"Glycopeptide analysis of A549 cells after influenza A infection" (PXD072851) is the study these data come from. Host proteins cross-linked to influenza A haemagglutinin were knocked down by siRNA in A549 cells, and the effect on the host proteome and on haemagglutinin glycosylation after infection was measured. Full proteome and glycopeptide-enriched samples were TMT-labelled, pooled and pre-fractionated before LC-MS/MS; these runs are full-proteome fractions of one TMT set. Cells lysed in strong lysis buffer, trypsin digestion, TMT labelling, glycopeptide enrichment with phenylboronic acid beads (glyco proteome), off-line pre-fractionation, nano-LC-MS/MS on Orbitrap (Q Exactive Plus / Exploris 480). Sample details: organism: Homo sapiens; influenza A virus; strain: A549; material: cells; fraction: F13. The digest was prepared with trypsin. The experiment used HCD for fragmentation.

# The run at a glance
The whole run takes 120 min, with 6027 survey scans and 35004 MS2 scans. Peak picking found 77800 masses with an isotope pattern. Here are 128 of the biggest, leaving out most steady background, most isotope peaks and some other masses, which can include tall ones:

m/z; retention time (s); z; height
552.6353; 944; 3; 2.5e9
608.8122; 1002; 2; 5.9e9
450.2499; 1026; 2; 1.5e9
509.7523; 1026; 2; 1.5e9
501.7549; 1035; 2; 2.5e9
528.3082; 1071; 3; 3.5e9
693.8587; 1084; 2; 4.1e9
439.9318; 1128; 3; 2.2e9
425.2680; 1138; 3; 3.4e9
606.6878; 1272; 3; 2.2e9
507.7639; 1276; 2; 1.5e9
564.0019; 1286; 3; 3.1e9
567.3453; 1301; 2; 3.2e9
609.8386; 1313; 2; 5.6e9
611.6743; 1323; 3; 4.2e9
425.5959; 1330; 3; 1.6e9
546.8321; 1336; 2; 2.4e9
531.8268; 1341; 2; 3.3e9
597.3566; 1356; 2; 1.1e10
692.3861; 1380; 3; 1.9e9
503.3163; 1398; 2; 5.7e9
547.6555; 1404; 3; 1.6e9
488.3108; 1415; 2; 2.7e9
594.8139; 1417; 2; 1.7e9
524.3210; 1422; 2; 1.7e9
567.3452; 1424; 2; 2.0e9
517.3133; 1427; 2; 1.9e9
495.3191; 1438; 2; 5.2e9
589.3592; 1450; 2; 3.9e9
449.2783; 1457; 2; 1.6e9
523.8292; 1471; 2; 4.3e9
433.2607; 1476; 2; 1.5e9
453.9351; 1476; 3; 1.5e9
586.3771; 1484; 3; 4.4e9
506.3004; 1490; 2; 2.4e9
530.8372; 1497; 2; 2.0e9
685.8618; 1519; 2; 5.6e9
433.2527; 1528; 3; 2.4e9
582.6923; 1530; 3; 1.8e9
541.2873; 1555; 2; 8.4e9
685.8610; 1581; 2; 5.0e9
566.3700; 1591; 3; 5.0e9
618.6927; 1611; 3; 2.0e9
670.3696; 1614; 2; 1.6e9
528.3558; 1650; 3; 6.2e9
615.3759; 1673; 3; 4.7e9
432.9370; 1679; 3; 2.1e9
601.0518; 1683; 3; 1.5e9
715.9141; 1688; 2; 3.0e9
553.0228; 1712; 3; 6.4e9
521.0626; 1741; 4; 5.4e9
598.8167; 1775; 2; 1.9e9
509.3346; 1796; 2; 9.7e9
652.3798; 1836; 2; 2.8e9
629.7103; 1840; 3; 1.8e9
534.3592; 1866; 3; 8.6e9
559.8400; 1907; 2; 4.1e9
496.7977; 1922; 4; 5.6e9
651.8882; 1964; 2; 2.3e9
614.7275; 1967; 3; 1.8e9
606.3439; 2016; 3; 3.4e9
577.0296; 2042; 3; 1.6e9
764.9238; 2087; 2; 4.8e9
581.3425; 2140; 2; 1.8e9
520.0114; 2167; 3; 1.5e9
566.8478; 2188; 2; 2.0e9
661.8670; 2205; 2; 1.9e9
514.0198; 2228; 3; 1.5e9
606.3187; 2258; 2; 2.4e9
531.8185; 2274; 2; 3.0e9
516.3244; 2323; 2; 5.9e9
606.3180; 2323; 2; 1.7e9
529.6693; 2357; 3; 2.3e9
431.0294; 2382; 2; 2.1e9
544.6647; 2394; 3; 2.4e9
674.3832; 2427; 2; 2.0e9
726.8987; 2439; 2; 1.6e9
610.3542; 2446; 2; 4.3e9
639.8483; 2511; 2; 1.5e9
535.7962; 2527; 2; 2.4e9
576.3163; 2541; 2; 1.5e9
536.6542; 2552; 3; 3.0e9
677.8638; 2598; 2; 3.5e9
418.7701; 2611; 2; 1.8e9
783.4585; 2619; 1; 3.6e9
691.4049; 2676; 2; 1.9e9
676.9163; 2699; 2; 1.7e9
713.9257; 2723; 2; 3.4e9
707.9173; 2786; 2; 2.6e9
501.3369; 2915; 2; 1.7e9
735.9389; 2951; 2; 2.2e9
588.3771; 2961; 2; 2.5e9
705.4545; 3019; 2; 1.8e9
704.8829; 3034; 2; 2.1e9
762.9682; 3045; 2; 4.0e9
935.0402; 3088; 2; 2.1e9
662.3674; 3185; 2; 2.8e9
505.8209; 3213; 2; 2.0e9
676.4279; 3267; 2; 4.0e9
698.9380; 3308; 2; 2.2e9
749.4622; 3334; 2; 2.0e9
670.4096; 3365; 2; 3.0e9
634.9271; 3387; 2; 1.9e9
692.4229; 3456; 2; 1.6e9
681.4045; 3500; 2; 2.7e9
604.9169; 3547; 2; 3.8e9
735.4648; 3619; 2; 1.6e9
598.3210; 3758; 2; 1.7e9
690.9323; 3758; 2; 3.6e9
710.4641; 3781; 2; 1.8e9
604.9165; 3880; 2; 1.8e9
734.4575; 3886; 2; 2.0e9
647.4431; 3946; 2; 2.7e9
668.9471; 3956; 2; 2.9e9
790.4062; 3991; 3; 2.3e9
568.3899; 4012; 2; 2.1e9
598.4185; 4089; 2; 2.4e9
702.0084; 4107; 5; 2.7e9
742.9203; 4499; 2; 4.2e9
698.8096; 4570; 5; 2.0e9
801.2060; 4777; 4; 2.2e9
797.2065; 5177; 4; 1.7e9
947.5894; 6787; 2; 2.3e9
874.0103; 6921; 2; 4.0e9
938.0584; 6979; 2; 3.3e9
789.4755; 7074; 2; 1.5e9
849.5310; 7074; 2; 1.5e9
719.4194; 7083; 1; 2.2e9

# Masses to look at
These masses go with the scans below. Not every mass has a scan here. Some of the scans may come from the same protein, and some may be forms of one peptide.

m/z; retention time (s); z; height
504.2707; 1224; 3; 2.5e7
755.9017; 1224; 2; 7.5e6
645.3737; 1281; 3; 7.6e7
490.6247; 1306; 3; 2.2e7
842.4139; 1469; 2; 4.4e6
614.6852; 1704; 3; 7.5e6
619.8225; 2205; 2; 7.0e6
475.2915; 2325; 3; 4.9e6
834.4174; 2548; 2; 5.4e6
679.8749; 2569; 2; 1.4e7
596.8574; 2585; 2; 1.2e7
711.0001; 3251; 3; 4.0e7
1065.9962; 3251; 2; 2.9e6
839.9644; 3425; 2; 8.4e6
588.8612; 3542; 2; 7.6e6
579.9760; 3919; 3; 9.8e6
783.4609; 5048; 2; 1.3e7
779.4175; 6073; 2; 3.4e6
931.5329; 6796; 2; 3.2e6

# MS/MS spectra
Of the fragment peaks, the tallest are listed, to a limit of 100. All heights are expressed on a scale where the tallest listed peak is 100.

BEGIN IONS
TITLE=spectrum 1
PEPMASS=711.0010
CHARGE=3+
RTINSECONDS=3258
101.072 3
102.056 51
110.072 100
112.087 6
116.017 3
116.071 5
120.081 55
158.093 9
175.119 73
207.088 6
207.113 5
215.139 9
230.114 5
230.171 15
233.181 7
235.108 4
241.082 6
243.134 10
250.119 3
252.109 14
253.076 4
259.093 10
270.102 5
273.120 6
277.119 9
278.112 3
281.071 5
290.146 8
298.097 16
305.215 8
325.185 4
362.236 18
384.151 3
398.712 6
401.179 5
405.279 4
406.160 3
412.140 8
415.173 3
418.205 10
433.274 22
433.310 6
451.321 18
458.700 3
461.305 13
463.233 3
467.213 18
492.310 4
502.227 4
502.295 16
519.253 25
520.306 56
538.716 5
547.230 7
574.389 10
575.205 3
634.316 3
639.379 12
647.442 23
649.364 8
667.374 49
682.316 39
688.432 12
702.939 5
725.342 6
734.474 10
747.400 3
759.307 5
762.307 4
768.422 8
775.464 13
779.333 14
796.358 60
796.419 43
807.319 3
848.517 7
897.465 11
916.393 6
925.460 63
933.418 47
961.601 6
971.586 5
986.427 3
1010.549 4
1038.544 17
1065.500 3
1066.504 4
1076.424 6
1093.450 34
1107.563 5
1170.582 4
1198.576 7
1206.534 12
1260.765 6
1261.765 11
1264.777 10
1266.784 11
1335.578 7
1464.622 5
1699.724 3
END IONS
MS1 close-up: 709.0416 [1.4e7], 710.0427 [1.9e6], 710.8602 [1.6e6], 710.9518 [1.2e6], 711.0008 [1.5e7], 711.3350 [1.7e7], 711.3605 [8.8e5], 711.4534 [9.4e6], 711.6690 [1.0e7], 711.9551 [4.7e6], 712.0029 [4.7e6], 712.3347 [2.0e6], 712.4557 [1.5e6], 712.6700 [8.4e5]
Identified fragments: 101.072 [Imm-Q] | 102.056 [Imm-E] | 110.072 [Imm-H] | 112.087 [Imm-R-NH3] | 120.081 [Imm-F] | 158.093 [y1-NH3] | 175.119 [y1] | 207.113 [int. SF-CO] | 215.139 [int. EL-CO] | 230.114 [int. TQ] | 235.108 [int. SF] | 241.082 [int. EE-H2O] | 243.134 [int. EL] | 250.119 [int. NY-CO] | 252.109 [int. HN] | 259.093 [int. EE] | 270.102 [int. C[Carbamidomethyl]H-CO] | 273.120 [y2-NH3] | 277.119 [int. FE] | 278.112 [int. NY] | 290.146 [y2] | 298.097 [int. C[Carbamidomethyl]H] | 305.215 [tag ion] | 362.236 [b1] | 401.179 [y3-NH3] | 405.279 [a2] | 406.160 [int. FEE] | 412.140 [int. C[Carbamidomethyl]HN] | 415.173 [int. HNY] | 418.205 [y3] | 433.274 [b2] | 458.700 [y7-NH3^2+] | 467.213 [y7^2+] | 492.310 [a3] | 502.227 [y4-NH3] | 502.295 [b3-H2O] | 519.253 [y4] | 520.306 [b3] | 538.716 [y8-NH3^2+] | 547.230 [y8^2+] | 575.205 [int. C[Carbamidomethyl]HNY] | 639.379 [a4] | 649.364 [b4-H2O] | 667.374 [b4] | 682.316 [y5] | 725.342 [b10^2+] | 768.422 [a5] | 779.333 [y6-NH3] | 796.358 [y6] | 796.419 [b5] | 897.465 [a6] | 916.393 [y7-NH3] | 925.460 [b6] | 933.418 [y7] | 1010.549 [a7] | 1038.544 [b7] | 1076.424 [y8-NH3] | 1093.450 [y8] | 1170.582 [a8] | 1198.576 [b8] | 1206.534 [y9] | 1335.578 [y10] | 1464.622 [y11]
Interpretation: [TMTpro]-GASFEELC[Carbamidomethyl]HNYTQDR
Assignment confidence: 0.99
Another precursor seems to contribute: [TMTpro]-GVLNSPVK[TMTpro] [z=2] - 451.321 [y1] | 461.305 [b2] | 574.389 [b3] | 647.442 [y3] | 688.432 [b4] | 734.474 [y4] | 775.464 [b5] | 848.517 [y5] | 961.601 [y6] | 971.586 [b7]

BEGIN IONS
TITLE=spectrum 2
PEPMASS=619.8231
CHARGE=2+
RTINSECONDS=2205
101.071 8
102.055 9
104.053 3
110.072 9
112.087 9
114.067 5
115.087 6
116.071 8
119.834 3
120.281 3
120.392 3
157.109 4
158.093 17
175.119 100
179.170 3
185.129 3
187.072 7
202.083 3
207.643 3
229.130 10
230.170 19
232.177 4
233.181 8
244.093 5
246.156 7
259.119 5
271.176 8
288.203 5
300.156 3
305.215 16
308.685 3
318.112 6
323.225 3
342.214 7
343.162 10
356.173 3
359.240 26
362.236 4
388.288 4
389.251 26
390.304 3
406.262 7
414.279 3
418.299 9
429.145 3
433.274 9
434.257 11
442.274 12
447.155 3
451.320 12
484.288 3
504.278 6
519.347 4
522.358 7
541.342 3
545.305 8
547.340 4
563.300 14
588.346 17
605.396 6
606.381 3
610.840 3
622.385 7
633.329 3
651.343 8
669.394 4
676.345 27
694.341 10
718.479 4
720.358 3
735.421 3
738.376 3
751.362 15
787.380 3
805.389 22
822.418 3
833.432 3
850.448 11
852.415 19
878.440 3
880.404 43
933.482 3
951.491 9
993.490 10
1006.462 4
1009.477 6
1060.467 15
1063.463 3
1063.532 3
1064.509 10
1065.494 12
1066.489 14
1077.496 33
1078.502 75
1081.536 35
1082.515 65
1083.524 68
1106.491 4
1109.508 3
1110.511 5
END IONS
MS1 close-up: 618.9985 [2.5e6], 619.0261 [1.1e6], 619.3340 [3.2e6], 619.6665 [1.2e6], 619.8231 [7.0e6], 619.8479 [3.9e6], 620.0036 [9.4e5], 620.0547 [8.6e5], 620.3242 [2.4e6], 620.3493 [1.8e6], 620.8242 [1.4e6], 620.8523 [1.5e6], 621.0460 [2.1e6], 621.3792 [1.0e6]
Identified fragments: 102.055 [Imm-E] | 104.053 [Imm-M] | 112.087 [Imm-R-NH3] | 157.109 [y1-H2O] | 158.093 [y1-NH3] | 175.119 [y1] | 229.130 [y2-NH3] | 246.156 [y2] | 300.156 [int. GEL] | 305.215 [tag ion] | 318.112 [int. EMG] | 342.214 [y3-NH3] | 359.240 [y3] | 406.262 [a1] | 434.257 [b1] | 447.155 [int. EMGE] | 545.305 [y5] | 563.300 [b2] | 676.345 [y6] | 694.341 [b3] | 751.362 [b4] | 787.380 [y7-H2O] | 805.389 [y7] | 852.415 [a5] | 880.404 [b5] | 993.490 [b6]
Interpretation: [TMTpro]-EEMGELAR
Assignment confidence: 0.99

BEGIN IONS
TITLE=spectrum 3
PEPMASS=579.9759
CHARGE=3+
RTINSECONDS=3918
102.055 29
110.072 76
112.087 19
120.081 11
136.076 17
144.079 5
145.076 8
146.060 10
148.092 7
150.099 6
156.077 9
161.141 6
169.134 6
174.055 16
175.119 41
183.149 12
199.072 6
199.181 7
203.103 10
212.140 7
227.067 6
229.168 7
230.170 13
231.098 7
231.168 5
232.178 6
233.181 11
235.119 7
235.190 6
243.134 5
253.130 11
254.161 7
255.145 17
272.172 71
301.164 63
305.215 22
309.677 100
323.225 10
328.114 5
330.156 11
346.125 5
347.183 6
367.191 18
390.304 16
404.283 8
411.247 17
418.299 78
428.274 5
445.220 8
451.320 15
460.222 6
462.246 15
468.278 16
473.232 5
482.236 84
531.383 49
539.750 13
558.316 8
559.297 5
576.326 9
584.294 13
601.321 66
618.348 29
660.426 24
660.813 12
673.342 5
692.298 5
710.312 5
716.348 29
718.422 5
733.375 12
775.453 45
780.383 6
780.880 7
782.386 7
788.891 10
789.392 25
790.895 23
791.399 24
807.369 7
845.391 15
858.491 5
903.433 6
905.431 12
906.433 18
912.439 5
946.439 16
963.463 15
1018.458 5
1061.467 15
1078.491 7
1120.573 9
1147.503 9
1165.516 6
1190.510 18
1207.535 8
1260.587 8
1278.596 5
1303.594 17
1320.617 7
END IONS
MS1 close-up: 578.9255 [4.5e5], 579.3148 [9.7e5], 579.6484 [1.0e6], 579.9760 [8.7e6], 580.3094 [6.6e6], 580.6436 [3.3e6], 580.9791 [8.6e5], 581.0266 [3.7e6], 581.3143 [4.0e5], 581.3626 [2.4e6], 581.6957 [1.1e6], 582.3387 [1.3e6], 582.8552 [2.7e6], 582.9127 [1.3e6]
Identified fragments: 102.055 [Imm-E] | 112.087 [Imm-R-NH3] | 175.119 [y1] | 203.103 [int. TE-CO] | 231.098 [int. TE] | 243.134 [int. IE] | 254.161 [y2-H2O] | 255.145 [y2-NH3] | 272.172 [y2] | 301.164 [y4-NH3^2+] | 305.215 [tag ion] | 309.677 [y4^2+] | 328.114 [int. EDT-H2O] | 346.125 [int. EDT] | 347.183 [int. W[Trp->Kynurenin]R] | 367.191 [y5^2+] | 390.304 [a1] | 411.247 [y3-NH3] | 418.299 [b1] | 428.274 [y3] | 473.232 [y7-H2O^2+] | 482.236 [y7^2+] | 531.383 [b2] | 539.750 [y8^2+] | 601.321 [y4-NH3] | 618.348 [y4] | 660.426 [b3] | 660.813 [y10^2+] | 716.348 [y5-NH3] | 733.375 [y5] | 775.453 [b4] | 845.391 [y6-NH3] | 858.491 [b5-H2O] | 946.439 [y7-NH3] | 963.463 [y7] | 1061.467 [y8-NH3] | 1078.491 [y8] | 1120.573 [b7] | 1190.510 [y9-NH3] | 1207.535 [y9] | 1303.594 [y10-NH3] | 1320.617 [y10]
Interpretation: [TMTpro]-LIEDTEDW[Trp->Kynurenin]RPR
Assignment confidence: 0.90

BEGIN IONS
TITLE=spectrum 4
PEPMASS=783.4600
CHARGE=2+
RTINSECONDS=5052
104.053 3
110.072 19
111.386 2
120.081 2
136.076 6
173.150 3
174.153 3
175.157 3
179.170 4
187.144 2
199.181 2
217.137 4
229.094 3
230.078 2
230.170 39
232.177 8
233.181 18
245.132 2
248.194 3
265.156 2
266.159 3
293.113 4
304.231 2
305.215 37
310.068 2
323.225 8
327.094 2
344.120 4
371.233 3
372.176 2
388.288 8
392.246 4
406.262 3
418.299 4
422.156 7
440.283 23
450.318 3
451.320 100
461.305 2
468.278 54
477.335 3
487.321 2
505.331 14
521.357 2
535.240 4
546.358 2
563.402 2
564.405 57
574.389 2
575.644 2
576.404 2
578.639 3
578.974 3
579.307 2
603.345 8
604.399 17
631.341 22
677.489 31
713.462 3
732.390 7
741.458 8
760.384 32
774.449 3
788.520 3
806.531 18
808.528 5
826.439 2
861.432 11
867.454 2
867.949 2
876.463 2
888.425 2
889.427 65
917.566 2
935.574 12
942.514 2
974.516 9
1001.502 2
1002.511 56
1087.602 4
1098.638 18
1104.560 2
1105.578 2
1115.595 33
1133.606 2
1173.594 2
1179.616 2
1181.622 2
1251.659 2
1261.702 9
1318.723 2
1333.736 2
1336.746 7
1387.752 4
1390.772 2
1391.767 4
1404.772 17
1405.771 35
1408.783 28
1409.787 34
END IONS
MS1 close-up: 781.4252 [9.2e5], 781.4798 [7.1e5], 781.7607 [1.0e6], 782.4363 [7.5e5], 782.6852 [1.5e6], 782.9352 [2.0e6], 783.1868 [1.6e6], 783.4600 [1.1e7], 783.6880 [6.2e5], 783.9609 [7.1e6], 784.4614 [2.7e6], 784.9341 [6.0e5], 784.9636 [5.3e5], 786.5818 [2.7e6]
Identified fragments: 136.076 [Imm-Y] | 293.113 [int. YE] | 305.215 [tag ion] | 372.176 [int. EEL] | 422.156 [int. YEE] | 440.283 [a1] | 451.320 [y1] | 468.278 [b1] | 535.240 [int. YEEL] | 564.405 [y2] | 603.345 [a2] | 631.341 [b2] | 677.489 [y3] | 732.390 [a3] | 760.384 [b3] | 774.449 [p-H2O^2+] | 788.520 [y4-H2O] | 806.531 [y4] | 861.432 [a4] | 889.427 [b4] | 917.566 [y5-H2O] | 935.574 [y5] | 974.516 [a5] | 1002.511 [b5] | 1087.602 [a6] | 1098.638 [y6] | 1115.595 [b6]
Interpretation: [TMTpro]-YYEELLK[TMTpro]
Assignment confidence: 0.99

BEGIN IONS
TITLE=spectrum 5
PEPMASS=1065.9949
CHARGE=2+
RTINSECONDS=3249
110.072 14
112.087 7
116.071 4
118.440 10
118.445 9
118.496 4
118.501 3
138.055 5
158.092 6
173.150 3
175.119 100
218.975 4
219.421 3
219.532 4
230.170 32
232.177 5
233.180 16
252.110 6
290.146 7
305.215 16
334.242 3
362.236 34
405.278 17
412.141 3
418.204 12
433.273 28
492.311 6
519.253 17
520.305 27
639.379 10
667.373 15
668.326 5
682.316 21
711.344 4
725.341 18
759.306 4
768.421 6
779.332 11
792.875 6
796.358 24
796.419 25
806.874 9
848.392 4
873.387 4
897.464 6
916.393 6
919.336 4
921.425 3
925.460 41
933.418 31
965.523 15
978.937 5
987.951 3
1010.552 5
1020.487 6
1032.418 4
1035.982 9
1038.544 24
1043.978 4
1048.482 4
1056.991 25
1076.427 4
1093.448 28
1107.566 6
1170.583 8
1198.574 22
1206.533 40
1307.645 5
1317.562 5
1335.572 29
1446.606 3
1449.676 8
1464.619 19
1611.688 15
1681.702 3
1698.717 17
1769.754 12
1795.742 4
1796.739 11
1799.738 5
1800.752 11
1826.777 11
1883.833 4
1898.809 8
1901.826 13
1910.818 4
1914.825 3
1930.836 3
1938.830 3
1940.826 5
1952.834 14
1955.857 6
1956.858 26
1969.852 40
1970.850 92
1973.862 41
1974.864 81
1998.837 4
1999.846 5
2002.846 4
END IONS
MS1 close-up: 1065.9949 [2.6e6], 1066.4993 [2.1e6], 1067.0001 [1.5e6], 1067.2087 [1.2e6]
The same neutral mass as scan 1, at another charge and at about the same time. Recurring here: scan 1's y4, y5, y6, y7, y8, y9, y10 and y11.
Identified fragments: 110.072 [Imm-H] | 112.087 [Imm-R-NH3] | 158.092 [y1-NH3] | 175.119 [y1] | 252.110 [int. HN] | 290.146 [y2] | 305.215 [tag ion] | 334.242 [a1] | 362.236 [b1] | 405.278 [a2] | 412.141 [int. C[Carbamidomethyl]HN] | 418.204 [y3] | 433.273 [b2] | 492.311 [a3] | 519.253 [y4] | 520.305 [b3] | 639.379 [a4] | 667.373 [b4] | 668.326 [b9^2+] | 682.316 [y5] | 725.341 [b10^2+] | 768.421 [a5] | 779.332 [y6-NH3] | 796.358 [y6] | 796.419 [b5] | 806.874 [b11^2+] | 848.392 [b12-H2O^2+] | 897.464 [a6] | 916.393 [y7-NH3] | 921.425 [b13^2+] | 925.460 [b6] | 933.418 [y7] | 978.937 [b14^2+] | 1010.552 [a7] | 1038.544 [b7] | 1056.991 [p-H2O^2+] | 1076.427 [y8-NH3] | 1093.448 [y8] | 1170.583 [a8] | 1198.574 [b8] | 1206.533 [y9] | 1317.562 [y10-H2O] | 1335.572 [y10] | 1446.606 [y11-H2O] | 1449.676 [b10] | 1464.619 [y11] | 1611.688 [y12] | 1681.702 [y13-NH3] | 1698.717 [y13] | 1769.754 [y14] | 1956.858 [b14]
Interpretation: [TMTpro]-GASFEELC[Carbamidomethyl]HNYTQDR
Assignment confidence: 0.99

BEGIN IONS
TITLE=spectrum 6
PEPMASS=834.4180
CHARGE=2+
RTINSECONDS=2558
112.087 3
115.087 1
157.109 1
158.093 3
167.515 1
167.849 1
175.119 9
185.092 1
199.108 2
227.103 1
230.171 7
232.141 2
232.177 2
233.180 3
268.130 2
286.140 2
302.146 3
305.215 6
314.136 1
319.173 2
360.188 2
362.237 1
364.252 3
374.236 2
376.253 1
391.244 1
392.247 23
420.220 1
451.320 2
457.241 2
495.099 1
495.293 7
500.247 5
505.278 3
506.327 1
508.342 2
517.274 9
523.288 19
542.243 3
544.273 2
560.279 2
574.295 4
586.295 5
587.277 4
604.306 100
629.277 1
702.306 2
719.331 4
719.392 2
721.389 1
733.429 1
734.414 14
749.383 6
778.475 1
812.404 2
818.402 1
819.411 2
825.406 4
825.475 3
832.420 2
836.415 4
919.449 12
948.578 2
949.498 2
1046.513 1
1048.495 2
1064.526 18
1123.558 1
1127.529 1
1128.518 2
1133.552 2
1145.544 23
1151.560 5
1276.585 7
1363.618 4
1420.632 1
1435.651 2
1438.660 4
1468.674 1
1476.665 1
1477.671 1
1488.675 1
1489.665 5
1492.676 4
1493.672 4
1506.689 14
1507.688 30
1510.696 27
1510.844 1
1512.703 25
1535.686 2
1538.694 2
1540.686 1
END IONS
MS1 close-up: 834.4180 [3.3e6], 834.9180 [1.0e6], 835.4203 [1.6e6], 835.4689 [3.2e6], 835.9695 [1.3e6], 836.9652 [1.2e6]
Identified fragments: 112.087 [Imm-R-NH3] | 157.109 [y1-H2O] | 158.093 [y1-NH3] | 175.119 [y1] | 185.092 [int. SP] | 199.108 [int. PT] | 227.103 [int. PE] | 232.141 [y2] | 268.130 [int. SPT-H2O] | 286.140 [int. SPT] | 302.146 [y3-NH3] | 305.215 [tag ion] | 314.136 [int. PES] | 319.173 [y3] | 364.252 [a1] | 392.247 [b1] | 420.220 [y4] | 495.293 [a2] | 500.247 [y5-NH3] | 505.278 [b2-H2O] | 517.274 [y5] | 523.288 [b2] | 542.243 [int. PESLD] | 586.295 [y6-H2O] | 587.277 [y6-NH3] | 604.306 [y6] | 629.277 [int. PESLDS] | 702.306 [y7-NH3] | 719.331 [y7] | 721.389 [a4] | 749.383 [b4] | 818.402 [b5-H2O] | 825.406 [p-H2O^2+] | 832.420 [y8] | 836.415 [b5] | 919.449 [y9] | 949.498 [b6] | 1046.513 [b7-H2O] | 1048.495 [y10] | 1064.526 [b7] | 1123.558 [a8] | 1127.529 [y11-H2O] | 1128.518 [y11-NH3] | 1133.552 [b8-H2O] | 1145.544 [y11] | 1151.560 [b8] | 1276.585 [y12]
Interpretation: [TMTpro]-SMPESLDSPTSGR
Assignment confidence: 0.99

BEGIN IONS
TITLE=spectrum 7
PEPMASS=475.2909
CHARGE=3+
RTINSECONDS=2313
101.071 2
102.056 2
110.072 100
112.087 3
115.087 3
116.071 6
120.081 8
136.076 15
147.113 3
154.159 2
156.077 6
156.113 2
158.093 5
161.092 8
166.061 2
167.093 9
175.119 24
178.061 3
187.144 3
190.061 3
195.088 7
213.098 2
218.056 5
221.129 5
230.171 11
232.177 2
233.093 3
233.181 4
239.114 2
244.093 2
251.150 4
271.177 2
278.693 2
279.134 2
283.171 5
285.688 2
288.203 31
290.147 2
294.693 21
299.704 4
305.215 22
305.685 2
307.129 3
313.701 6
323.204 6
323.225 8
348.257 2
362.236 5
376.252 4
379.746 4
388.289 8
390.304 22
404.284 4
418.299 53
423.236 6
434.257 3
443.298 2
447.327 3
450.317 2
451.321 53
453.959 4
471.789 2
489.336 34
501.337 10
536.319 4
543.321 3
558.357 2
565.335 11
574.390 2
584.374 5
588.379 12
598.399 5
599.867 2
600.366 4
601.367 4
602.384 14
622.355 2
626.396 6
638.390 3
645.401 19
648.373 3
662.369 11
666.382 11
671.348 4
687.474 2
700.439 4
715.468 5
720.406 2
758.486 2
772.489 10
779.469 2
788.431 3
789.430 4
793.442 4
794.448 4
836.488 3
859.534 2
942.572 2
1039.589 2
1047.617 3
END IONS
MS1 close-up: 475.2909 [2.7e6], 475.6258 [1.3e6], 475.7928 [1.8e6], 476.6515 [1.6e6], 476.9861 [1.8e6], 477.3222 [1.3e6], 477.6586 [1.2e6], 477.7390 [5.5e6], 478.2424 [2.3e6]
Identified fragments: 110.072 [Imm-H] | 167.093 [int. GH-CO] | 195.088 [int. GH] | 294.693 [y2^2+] | 305.215 [tag ion] | 323.204 [y3^2+] | 379.746 [y4^2+] | 390.304 [a1] | 418.299 [b1] | 451.321 [y1] | 453.959 [p-CH4SO^3+] | 501.337 [b2-CH4SO] | 565.335 [b2] | 588.379 [y2] | 602.384 [b3-CH4SO] | 638.390 [a3] | 645.401 [y3] | 648.373 [b3-H2O] | 666.382 [b3] | 715.468 [b4-CH4SO] | 758.486 [y4] | 772.489 [b5-CH4SO] | 779.469 [b4] | 836.488 [b5] | 859.534 [y5] | 942.572 [y6-CH4SO]
Interpretation: [TMTpro]-IM[Oxidation]TLGHK[TMTpro]
Assignment confidence: 0.99

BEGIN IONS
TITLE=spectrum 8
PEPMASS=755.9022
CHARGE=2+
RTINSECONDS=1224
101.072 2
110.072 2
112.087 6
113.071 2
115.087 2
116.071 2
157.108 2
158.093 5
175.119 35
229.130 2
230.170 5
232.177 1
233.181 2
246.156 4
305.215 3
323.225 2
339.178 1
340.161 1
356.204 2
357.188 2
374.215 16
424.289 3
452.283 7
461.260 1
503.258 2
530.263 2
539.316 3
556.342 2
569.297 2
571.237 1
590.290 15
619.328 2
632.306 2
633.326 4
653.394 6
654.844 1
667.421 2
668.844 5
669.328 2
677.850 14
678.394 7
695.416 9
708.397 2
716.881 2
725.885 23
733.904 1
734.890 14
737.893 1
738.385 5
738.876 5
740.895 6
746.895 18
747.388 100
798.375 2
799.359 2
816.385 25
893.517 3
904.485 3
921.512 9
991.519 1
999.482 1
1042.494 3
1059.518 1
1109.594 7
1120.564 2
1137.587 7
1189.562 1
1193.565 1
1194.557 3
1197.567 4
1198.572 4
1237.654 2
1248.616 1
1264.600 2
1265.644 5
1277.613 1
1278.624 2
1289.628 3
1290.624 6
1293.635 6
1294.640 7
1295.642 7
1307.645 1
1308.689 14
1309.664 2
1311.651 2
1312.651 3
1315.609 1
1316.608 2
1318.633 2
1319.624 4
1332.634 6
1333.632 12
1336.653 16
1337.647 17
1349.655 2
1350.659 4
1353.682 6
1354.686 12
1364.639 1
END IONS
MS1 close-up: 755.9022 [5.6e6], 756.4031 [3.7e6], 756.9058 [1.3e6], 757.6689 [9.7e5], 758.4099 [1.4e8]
Identified fragments: 101.072 [Imm-Q] | 112.087 [Imm-R-NH3] | 157.108 [y1-H2O] | 158.093 [y1-NH3] | 175.119 [y1] | 229.130 [y2-NH3] | 246.156 [y2] | 305.215 [tag ion] | 356.204 [y3-H2O] | 357.188 [y3-NH3] | 374.215 [y3] | 424.289 [a1] | 452.283 [b1] | 461.260 [b5^2+] | 503.258 [y4] | 530.263 [y9^2+] | 539.316 [b2] | 569.297 [b7^2+] | 571.237 [int. PESEQ] | 590.290 [y5] | 633.326 [b8^2+] | 667.421 [a3] | 668.844 [b9^2+] | 678.394 [b3-NH3] | 695.416 [b3] | 746.895 [p-H2O^2+] | 747.388 [p-NH3^2+] | 798.375 [y7-H2O] | 799.359 [y7-NH3] | 816.385 [y7] | 893.517 [a5] | 904.485 [b5-NH3] | 921.512 [b5] | 991.519 [b6-NH3] | 1042.494 [y9-NH3] | 1059.518 [y9] | 1109.594 [a7] | 1120.564 [b7-NH3] | 1137.587 [b7] | 1237.654 [a8] | 1248.616 [b8-NH3] | 1265.644 [b8]
Interpretation: [TMTpro]-FSRPESEQAR
Assignment confidence: 0.99

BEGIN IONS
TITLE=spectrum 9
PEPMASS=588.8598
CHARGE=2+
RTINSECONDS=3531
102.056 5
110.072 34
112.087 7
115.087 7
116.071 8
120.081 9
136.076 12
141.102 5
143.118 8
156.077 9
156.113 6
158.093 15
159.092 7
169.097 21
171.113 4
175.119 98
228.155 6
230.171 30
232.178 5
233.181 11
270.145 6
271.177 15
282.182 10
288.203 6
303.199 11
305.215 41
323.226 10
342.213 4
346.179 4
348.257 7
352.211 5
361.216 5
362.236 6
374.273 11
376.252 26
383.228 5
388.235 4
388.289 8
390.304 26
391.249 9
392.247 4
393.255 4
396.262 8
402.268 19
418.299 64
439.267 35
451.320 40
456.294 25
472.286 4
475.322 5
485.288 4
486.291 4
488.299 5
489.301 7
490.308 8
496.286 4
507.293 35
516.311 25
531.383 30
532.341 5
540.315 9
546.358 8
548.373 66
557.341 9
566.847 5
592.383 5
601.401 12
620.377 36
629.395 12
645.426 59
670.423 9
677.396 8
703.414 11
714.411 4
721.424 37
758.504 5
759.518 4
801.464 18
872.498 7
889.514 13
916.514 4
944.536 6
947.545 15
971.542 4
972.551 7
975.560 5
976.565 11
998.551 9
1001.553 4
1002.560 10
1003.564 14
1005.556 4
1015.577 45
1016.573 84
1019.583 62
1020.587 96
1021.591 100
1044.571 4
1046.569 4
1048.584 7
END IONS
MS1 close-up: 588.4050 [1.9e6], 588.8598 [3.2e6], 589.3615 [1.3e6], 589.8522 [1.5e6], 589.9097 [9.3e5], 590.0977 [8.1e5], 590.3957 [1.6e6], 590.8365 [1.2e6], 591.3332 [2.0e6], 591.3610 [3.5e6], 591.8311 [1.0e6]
Identified fragments: 112.087 [Imm-R-NH3] | 158.093 [y1-NH3] | 175.119 [y1] | 270.145 [int. TPA] | 271.177 [y2-NH3] | 282.182 [int. PAL] | 288.203 [y2] | 305.215 [tag ion] | 342.213 [y3-NH3] | 346.179 [int. MIT] | 348.257 [a1] | 376.252 [b1] | 383.228 [int. ITPA] | 439.267 [y4-NH3] | 456.294 [y4] | 507.293 [b2] | 540.315 [y5-NH3] | 557.341 [y5] | 592.383 [a3] | 620.377 [b3] | 670.423 [y6] | 703.414 [b4-H2O] | 721.424 [b4] | 801.464 [y7] | 889.514 [b6]
Interpretation: [TMTpro]-AMITPALR
Assignment confidence: 0.99

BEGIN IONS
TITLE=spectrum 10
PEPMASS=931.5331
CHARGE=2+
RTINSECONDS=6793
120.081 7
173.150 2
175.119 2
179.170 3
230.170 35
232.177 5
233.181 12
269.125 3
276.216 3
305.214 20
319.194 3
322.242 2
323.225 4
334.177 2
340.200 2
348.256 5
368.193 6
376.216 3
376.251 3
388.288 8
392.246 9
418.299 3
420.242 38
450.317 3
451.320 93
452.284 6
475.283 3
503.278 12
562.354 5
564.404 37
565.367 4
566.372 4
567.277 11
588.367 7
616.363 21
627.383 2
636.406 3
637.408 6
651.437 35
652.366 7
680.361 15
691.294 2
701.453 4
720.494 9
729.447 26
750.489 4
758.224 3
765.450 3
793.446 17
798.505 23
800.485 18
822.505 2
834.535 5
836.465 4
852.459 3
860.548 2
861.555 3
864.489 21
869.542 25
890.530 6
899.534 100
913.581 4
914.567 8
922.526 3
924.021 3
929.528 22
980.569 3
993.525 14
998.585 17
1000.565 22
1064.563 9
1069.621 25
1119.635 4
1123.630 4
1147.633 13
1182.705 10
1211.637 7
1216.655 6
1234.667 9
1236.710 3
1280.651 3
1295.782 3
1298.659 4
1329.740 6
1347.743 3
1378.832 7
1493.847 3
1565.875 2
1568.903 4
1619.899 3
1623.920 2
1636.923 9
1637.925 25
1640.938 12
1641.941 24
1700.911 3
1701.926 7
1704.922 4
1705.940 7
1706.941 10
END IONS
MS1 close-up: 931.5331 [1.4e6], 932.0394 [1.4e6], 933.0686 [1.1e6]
Identified fragments: 120.081 [Imm-F] | 305.214 [tag ion] | 392.246 [a1] | 420.242 [b1] | 451.320 [y1] | 503.278 [b2-CH4SO] | 564.404 [y2] | 567.277 [b2] | 616.363 [b3-CH4SO] | 651.437 [y3] | 652.366 [a3] | 680.361 [b3] | 729.447 [b4-CH4SO] | 765.450 [a4] | 793.446 [b4] | 798.505 [y4] | 800.485 [b5-CH4SO] | 864.489 [b5] | 869.542 [y5] | 899.534 [p-CH4SO^2+] | 922.526 [p-H2O^2+] | 929.528 [b6-CH4SO] | 980.569 [y6-H2O] | 993.525 [b6] | 998.585 [y6] | 1000.565 [b7-CH4SO] | 1064.563 [b7] | 1069.621 [y7] | 1147.633 [b8-CH4SO] | 1182.705 [y8] | 1211.637 [b8] | 1234.667 [b9-CH4SO] | 1280.651 [b9-H2O] | 1295.782 [y9] | 1298.659 [b9] | 1347.743 [b10-CH4SO] | 1378.832 [y10-CH4SO]
Interpretation: [TMTpro]-DM[Oxidation]LLAEAFSLK[TMTpro]
Assignment confidence: 0.99

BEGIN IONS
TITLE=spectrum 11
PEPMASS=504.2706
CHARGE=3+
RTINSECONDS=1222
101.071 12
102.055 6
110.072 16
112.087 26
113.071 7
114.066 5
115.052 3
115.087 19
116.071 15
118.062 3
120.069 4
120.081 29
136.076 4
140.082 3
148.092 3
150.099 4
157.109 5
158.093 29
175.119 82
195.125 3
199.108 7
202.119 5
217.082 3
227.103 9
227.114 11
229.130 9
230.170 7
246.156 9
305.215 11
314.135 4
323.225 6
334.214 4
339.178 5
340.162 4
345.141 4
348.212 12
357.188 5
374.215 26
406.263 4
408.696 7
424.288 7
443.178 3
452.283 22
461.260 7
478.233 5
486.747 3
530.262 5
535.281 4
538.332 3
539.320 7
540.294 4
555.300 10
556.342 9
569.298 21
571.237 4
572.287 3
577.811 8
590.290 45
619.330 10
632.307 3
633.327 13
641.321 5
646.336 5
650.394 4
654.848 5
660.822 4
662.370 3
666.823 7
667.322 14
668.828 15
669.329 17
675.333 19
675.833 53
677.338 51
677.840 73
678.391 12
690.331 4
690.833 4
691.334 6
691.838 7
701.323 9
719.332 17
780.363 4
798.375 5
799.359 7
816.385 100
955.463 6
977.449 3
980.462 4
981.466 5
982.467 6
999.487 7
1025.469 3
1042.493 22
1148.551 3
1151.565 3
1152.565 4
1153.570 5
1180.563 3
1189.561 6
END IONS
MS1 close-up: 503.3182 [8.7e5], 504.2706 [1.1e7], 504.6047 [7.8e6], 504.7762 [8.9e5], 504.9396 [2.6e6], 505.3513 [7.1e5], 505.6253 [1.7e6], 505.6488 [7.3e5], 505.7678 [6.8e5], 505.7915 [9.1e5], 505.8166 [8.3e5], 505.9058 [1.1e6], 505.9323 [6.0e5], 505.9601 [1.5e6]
The same neutral mass as scan 8, in a different charge state and at about the same time. Shared peaks include that scan's b7^2+, b8^2+, y1, y2, y3, y5, y7 and y9^2+.
Identified fragments: 101.071 [Imm-Q] | 102.055 [Imm-E] | 112.087 [Imm-R-NH3] | 120.081 [Imm-F] | 157.109 [y1-H2O] | 158.093 [y1-NH3] | 175.119 [y1] | 199.108 [int. PE-CO] | 217.082 [int. ES] | 227.103 [int. PE] | 229.130 [y2-NH3] | 246.156 [y2] | 305.215 [tag ion] | 314.135 [int. PES] | 345.141 [int. SEQ] | 348.212 [b3^2+] | 357.188 [y3-NH3] | 374.215 [y3] | 408.696 [y7^2+] | 424.288 [a1] | 443.178 [int. PESE] | 452.283 [b1] | 461.260 [b5^2+] | 478.233 [y8-NH3^2+] | 486.747 [y8^2+] | 530.262 [y9^2+] | 539.320 [b2] | 569.298 [b7^2+] | 571.237 [int. PESEQ] | 590.290 [y5] | 633.327 [b8^2+] | 678.391 [b3-NH3] | 701.323 [y6-H2O] | 719.332 [y6] | 798.375 [y7-H2O] | 799.359 [y7-NH3] | 816.385 [y7] | 955.463 [y8-NH3] | 1042.493 [y9-NH3]
Interpretation: [TMTpro]-FSRPESEQAR
Assignment confidence: 0.99

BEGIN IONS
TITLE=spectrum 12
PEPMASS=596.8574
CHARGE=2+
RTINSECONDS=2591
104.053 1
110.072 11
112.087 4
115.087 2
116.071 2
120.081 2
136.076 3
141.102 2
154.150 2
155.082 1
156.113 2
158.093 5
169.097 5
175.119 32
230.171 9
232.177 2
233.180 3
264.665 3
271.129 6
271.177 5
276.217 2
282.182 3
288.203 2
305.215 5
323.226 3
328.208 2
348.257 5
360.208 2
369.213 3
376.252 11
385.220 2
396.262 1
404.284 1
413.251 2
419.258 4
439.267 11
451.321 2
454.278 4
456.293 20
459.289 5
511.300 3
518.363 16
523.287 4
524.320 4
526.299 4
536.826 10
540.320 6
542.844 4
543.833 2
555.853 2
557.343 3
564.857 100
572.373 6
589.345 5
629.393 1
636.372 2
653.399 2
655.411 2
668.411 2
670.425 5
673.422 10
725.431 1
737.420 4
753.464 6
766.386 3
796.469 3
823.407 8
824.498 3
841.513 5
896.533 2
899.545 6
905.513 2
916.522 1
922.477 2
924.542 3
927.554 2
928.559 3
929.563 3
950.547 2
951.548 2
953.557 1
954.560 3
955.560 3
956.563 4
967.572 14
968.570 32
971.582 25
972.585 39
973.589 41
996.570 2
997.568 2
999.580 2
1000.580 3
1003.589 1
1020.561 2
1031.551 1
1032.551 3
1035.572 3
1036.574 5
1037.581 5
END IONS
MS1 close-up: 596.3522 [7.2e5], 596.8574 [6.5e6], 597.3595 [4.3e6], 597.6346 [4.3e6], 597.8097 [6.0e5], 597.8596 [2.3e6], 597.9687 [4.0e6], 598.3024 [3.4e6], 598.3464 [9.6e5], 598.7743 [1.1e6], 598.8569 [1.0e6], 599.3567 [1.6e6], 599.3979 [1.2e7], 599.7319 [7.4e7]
Against scan 9, the neutral mass is about 16.00 Da heavier. Recurring here: that scan's b1, y1, y2, y4, y5 and y6. Moved by the same mass: scan 9's b2 to 523.287, b3 to 636.372, b4 to 737.420, b6 to 905.513.
Identified fragments: 104.053 [Imm-M] | 112.087 [Imm-R-NH3] | 158.093 [y1-NH3] | 175.119 [y1] | 271.177 [y2-NH3] | 288.203 [y2] | 305.215 [tag ion] | 348.257 [a1] | 376.252 [b1] | 439.267 [y4-NH3] | 456.293 [y4] | 459.289 [b2-CH4SO] | 523.287 [b2] | 540.320 [y5-NH3] | 557.343 [y5] | 564.857 [p-CH4SO^2+] | 572.373 [b3-CH4SO] | 636.372 [b3] | 653.399 [y6-NH3] | 670.425 [y6] | 673.422 [b4-CH4SO] | 737.420 [b4] | 753.464 [y7-CH4SO] | 841.513 [b6-CH4SO] | 905.513 [b6] | 1000.580 [b7-H2O]
Interpretation: [TMTpro]-AM[Oxidation]ITPALR
Assignment confidence: 0.99

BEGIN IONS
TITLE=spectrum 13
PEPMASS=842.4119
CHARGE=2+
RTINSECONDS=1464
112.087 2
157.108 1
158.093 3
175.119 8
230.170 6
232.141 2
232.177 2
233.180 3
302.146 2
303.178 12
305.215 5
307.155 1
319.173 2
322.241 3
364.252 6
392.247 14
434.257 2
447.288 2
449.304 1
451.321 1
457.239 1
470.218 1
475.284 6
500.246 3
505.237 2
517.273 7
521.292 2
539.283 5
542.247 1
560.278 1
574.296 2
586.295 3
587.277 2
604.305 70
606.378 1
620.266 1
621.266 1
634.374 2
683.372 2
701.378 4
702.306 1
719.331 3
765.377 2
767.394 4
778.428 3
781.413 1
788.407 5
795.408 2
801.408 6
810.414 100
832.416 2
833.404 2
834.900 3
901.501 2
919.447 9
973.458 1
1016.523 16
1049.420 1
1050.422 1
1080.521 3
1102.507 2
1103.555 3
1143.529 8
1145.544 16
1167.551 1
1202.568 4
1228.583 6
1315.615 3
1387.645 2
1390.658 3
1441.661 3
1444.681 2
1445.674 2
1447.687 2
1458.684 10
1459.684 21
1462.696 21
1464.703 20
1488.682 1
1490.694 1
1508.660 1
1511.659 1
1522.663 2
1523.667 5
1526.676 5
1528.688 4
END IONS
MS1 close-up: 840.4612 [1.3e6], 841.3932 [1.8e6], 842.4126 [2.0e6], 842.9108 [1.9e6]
Relative to scan 6, this peptide measures about 15.99 Da heavier. Shared peaks include that scan's y2, y3, y5, y6, y7, y8, y9 and y11. Shifted by that mass: scan 6's b2 to 539.283, b4 to 765.377, b7 to 1080.521, b8 to 1167.551.
Identified fragments: 112.087 [Imm-R-NH3] | 157.108 [y1-H2O] | 158.093 [y1-NH3] | 175.119 [y1] | 232.141 [y2] | 302.146 [y3-NH3] | 305.215 [tag ion] | 319.173 [y3] | 364.252 [a1] | 392.247 [b1] | 475.284 [b2-CH4SO] | 500.246 [y5-NH3] | 517.273 [y5] | 539.283 [b2] | 542.247 [int. PESLD] | 586.295 [y6-H2O] | 587.277 [y6-NH3] | 604.305 [y6] | 701.378 [b4-CH4SO] | 702.306 [y7-NH3] | 719.331 [y7] | 765.377 [b4] | 788.407 [b5-CH4SO] | 810.414 [p-CH4SO^2+] | 832.416 [y8] | 833.404 [p-H2O^2+] | 901.501 [b6-CH4SO] | 919.447 [y9] | 1016.523 [b7-CH4SO] | 1080.521 [b7] | 1103.555 [b8-CH4SO] | 1145.544 [y11] | 1167.551 [b8] | 1228.583 [y12-CH4SO]
Interpretation: [TMTpro]-SM[Oxidation]PESLDSPTSGR
Assignment confidence: 0.99

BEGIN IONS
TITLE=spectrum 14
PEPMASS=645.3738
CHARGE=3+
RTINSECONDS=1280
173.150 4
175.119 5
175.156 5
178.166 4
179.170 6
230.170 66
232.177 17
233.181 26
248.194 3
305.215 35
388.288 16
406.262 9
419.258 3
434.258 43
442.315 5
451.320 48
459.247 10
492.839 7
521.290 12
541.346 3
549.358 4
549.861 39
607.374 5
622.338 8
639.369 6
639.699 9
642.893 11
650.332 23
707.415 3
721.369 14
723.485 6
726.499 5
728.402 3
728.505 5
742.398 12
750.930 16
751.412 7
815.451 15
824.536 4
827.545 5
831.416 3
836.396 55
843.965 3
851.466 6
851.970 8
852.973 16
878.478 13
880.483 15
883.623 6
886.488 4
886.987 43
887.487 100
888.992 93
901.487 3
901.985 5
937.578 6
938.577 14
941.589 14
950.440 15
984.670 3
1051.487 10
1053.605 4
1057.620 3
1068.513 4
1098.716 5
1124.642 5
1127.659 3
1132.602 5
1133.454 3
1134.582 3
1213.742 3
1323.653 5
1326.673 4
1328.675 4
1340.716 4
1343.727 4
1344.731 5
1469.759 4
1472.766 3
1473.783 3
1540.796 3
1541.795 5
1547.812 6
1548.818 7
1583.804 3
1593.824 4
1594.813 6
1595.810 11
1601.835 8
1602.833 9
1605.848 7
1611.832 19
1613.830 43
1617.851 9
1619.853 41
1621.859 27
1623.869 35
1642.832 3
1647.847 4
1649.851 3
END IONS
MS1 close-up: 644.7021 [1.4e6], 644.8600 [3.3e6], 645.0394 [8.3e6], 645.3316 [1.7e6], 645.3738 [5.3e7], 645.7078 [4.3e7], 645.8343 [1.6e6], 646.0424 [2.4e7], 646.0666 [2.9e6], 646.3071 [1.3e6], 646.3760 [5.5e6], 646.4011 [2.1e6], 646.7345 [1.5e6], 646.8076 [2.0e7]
Identified fragments: 305.215 [tag ion] | 406.262 [a1] | 434.258 [b1] | 442.315 [y2^2+] | 451.320 [y1] | 492.839 [y3^2+] | 521.290 [b2] | 541.346 [y4-NH3^2+] | 549.861 [y4^2+] | 607.374 [y5^2+] | 622.338 [a3] | 639.369 [p-H2O^3+] | 639.699 [p-NH3^3+] | 642.893 [y6^2+] | 650.332 [b3] | 707.415 [y7^2+] | 721.369 [b4] | 742.398 [b8^2+] | 750.930 [y8^2+] | 836.396 [b5] | 883.623 [y2] | 950.440 [b6] | 984.670 [y3] | 1051.487 [b7] | 1098.716 [y4] | 1213.742 [y5]
Interpretation: [TMTpro]-ESEADNTK[TMTpro]K[TMTpro]
Assignment confidence: 0.99

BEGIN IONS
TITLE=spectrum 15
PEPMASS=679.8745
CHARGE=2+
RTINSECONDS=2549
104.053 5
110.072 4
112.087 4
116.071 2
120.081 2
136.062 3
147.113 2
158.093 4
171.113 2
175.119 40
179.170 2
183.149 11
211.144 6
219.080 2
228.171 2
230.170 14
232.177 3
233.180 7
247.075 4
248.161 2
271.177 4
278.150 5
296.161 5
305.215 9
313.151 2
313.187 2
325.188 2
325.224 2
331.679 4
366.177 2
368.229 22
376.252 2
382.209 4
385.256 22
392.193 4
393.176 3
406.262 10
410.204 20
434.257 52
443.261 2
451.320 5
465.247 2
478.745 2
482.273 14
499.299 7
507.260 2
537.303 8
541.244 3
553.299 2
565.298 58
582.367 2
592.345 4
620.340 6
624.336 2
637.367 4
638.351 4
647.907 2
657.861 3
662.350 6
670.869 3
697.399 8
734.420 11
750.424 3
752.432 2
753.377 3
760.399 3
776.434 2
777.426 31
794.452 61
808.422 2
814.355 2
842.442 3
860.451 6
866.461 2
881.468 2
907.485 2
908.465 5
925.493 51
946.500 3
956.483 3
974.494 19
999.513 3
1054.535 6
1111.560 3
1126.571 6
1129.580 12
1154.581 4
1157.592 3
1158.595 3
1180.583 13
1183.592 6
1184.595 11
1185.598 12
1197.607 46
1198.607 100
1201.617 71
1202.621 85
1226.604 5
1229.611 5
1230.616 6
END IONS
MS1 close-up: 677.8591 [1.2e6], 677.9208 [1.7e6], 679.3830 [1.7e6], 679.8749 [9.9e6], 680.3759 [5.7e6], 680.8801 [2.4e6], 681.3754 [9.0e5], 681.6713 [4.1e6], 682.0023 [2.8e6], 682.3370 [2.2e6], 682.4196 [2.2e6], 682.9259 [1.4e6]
Identified fragments: 104.053 [Imm-M] | 112.087 [Imm-R-NH3] | 158.093 [y1-NH3] | 175.119 [y1] | 183.149 [int. PI-CO] | 211.144 [int. PI] | 271.177 [y2-NH3] | 278.150 [int. PPT-H2O] | 296.161 [int. PPT] | 305.215 [tag ion] | 313.151 [int. PTN] | 325.188 [int. NPI] | 368.229 [y3-NH3] | 385.256 [y3] | 406.262 [a1] | 410.204 [int. PPTN] | 434.257 [b1] | 482.273 [y4-NH3] | 499.299 [y4] | 507.260 [int. PPTNP] | 537.303 [a2] | 565.298 [b2] | 620.340 [int. PPTNPI] | 662.350 [b3] | 670.869 [p-H2O^2+] | 697.399 [y6] | 777.426 [y7-NH3] | 794.452 [y7] | 842.442 [b5-H2O] | 860.451 [b5] | 907.485 [y8-H2O] | 908.465 [y8-NH3] | 925.493 [y8] | 946.500 [a6] | 956.483 [b6-H2O] | 974.494 [b6]
Interpretation: [TMTpro]-EMPPTNPIR
Assignment confidence: 0.99

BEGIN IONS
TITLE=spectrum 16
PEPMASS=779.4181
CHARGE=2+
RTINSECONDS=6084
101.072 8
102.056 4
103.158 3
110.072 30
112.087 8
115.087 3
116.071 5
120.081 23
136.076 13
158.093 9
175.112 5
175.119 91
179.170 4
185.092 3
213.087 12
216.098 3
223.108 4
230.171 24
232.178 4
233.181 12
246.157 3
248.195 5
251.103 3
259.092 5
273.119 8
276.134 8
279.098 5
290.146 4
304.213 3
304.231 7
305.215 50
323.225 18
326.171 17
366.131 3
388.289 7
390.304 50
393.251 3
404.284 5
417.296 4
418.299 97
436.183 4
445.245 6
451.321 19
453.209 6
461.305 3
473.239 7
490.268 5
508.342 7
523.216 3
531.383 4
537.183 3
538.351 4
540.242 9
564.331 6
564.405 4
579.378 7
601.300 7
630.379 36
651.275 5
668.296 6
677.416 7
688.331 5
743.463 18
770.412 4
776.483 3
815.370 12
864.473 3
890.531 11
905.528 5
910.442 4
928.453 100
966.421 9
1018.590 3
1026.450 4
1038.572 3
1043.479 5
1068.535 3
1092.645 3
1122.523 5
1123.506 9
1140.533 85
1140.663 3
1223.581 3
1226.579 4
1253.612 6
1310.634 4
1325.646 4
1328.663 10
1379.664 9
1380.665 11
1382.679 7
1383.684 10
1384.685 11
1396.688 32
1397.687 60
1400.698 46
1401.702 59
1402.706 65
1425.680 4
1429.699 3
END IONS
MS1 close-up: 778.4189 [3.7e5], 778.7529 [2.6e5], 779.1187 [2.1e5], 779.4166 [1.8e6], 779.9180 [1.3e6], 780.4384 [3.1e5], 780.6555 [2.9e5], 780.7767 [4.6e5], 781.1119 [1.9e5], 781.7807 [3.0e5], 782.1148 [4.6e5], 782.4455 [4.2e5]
Identified fragments: 101.072 [Imm-Q] | 112.087 [Imm-R-NH3] | 120.081 [Imm-F] | 136.076 [Imm-Y] | 158.093 [y1-NH3] | 175.119 [y1] | 185.092 [int. PD-CO] | 213.087 [int. PD] | 216.098 [int. QS] | 223.108 [int. SY-CO] | 251.103 [int. SY] | 273.119 [y2-NH3] | 276.134 [int. FQ] | 279.098 [int. YD] | 290.146 [y2] | 305.215 [tag ion] | 326.171 [int. PDI] | 366.131 [int. SYD] | 390.304 [a1] | 418.299 [b1] | 436.183 [y3-NH3] | 453.209 [y3] | 473.239 [int. PDIF] | 523.216 [y4-NH3] | 540.242 [y4] | 601.300 [int. PDIFQ] | 630.379 [b3] | 651.275 [y5-NH3] | 668.296 [y5] | 688.331 [int. PDIFQS] | 743.463 [b4] | 770.412 [p-H2O^2+] | 815.370 [y6] | 890.531 [b5] | 910.442 [y7-H2O] | 928.453 [y7] | 1018.590 [b6] | 1026.450 [y8-NH3] | 1043.479 [y8] | 1122.523 [y9-H2O] | 1123.506 [y9-NH3] | 1140.533 [y9]
Interpretation: [TMTpro]-LPDIFQSYDR
Assignment confidence: 0.99

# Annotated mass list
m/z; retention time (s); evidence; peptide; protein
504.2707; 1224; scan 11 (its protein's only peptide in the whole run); [TMTpro]-FSRPESEQAR; POLR3E (rests on one peptide)
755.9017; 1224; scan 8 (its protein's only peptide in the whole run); [TMTpro]-FSRPESEQAR; POLR3E (rests on one peptide)
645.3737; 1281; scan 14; [TMTpro]-ESEADNTK[TMTpro]K[TMTpro]; PDLIM5
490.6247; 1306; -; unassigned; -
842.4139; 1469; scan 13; [TMTpro]-SM[Oxidation]PESLDSPTSGR; PDLIM5
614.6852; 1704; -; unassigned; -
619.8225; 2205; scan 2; [TMTpro]-EEMGELAR; MYO18A
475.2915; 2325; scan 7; [TMTpro]-IM[Oxidation]TLGHK[TMTpro]; KIF3A
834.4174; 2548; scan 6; [TMTpro]-SMPESLDSPTSGR; PDLIM5
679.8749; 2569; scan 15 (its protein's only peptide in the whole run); [TMTpro]-EMPPTNPIR; SFN (rests on one peptide)
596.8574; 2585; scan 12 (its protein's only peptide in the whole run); [TMTpro]-AM[Oxidation]ITPALR; TYW1B (or a close relative) (rests on one peptide)
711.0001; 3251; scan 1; [TMTpro]-GASFEELC[Carbamidomethyl]HNYTQDR; MYO18A
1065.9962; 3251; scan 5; [TMTpro]-GASFEELC[Carbamidomethyl]HNYTQDR; MYO18A
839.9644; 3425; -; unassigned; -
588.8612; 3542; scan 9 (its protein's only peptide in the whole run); [TMTpro]-AMITPALR; TYW1B (or a close relative) (rests on one peptide)
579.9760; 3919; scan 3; [TMTpro]-LIEDTEDW[Trp->Kynurenin]RPR; PDLIM5
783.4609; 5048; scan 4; [TMTpro]-YYEELLK[TMTpro]; FAM91A1
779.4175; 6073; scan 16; [TMTpro]-LPDIFQSYDR; FAM91A1 (or a close relative)
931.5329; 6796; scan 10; [TMTpro]-DM[Oxidation]LLAEAFSLK[TMTpro]; MYO18A

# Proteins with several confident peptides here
- Scans 1, 2, 5 and 10: 3 peptides of Unconventional myosin-XVIIIa (MYO18A, Q92614). These scans cover residues 804-818, 1489-1499 and 1885-1892 of its 2054 residues.
- Scans 3, 6, 13 and 14: 3 peptides of PDZ and LIM domain protein 5 (PDLIM5, Q96HC4). These scans cover residues 264-274, 297-305 and 325-337 of its 596 residues.
- Scans 4 and 16: 2 peptides of Protein FAM91A1 (FAM91A1, Q658Y4). These scans cover residues 63-69 and 560-569 of its 838 residues. 1 of the peptides could also come from a close relative.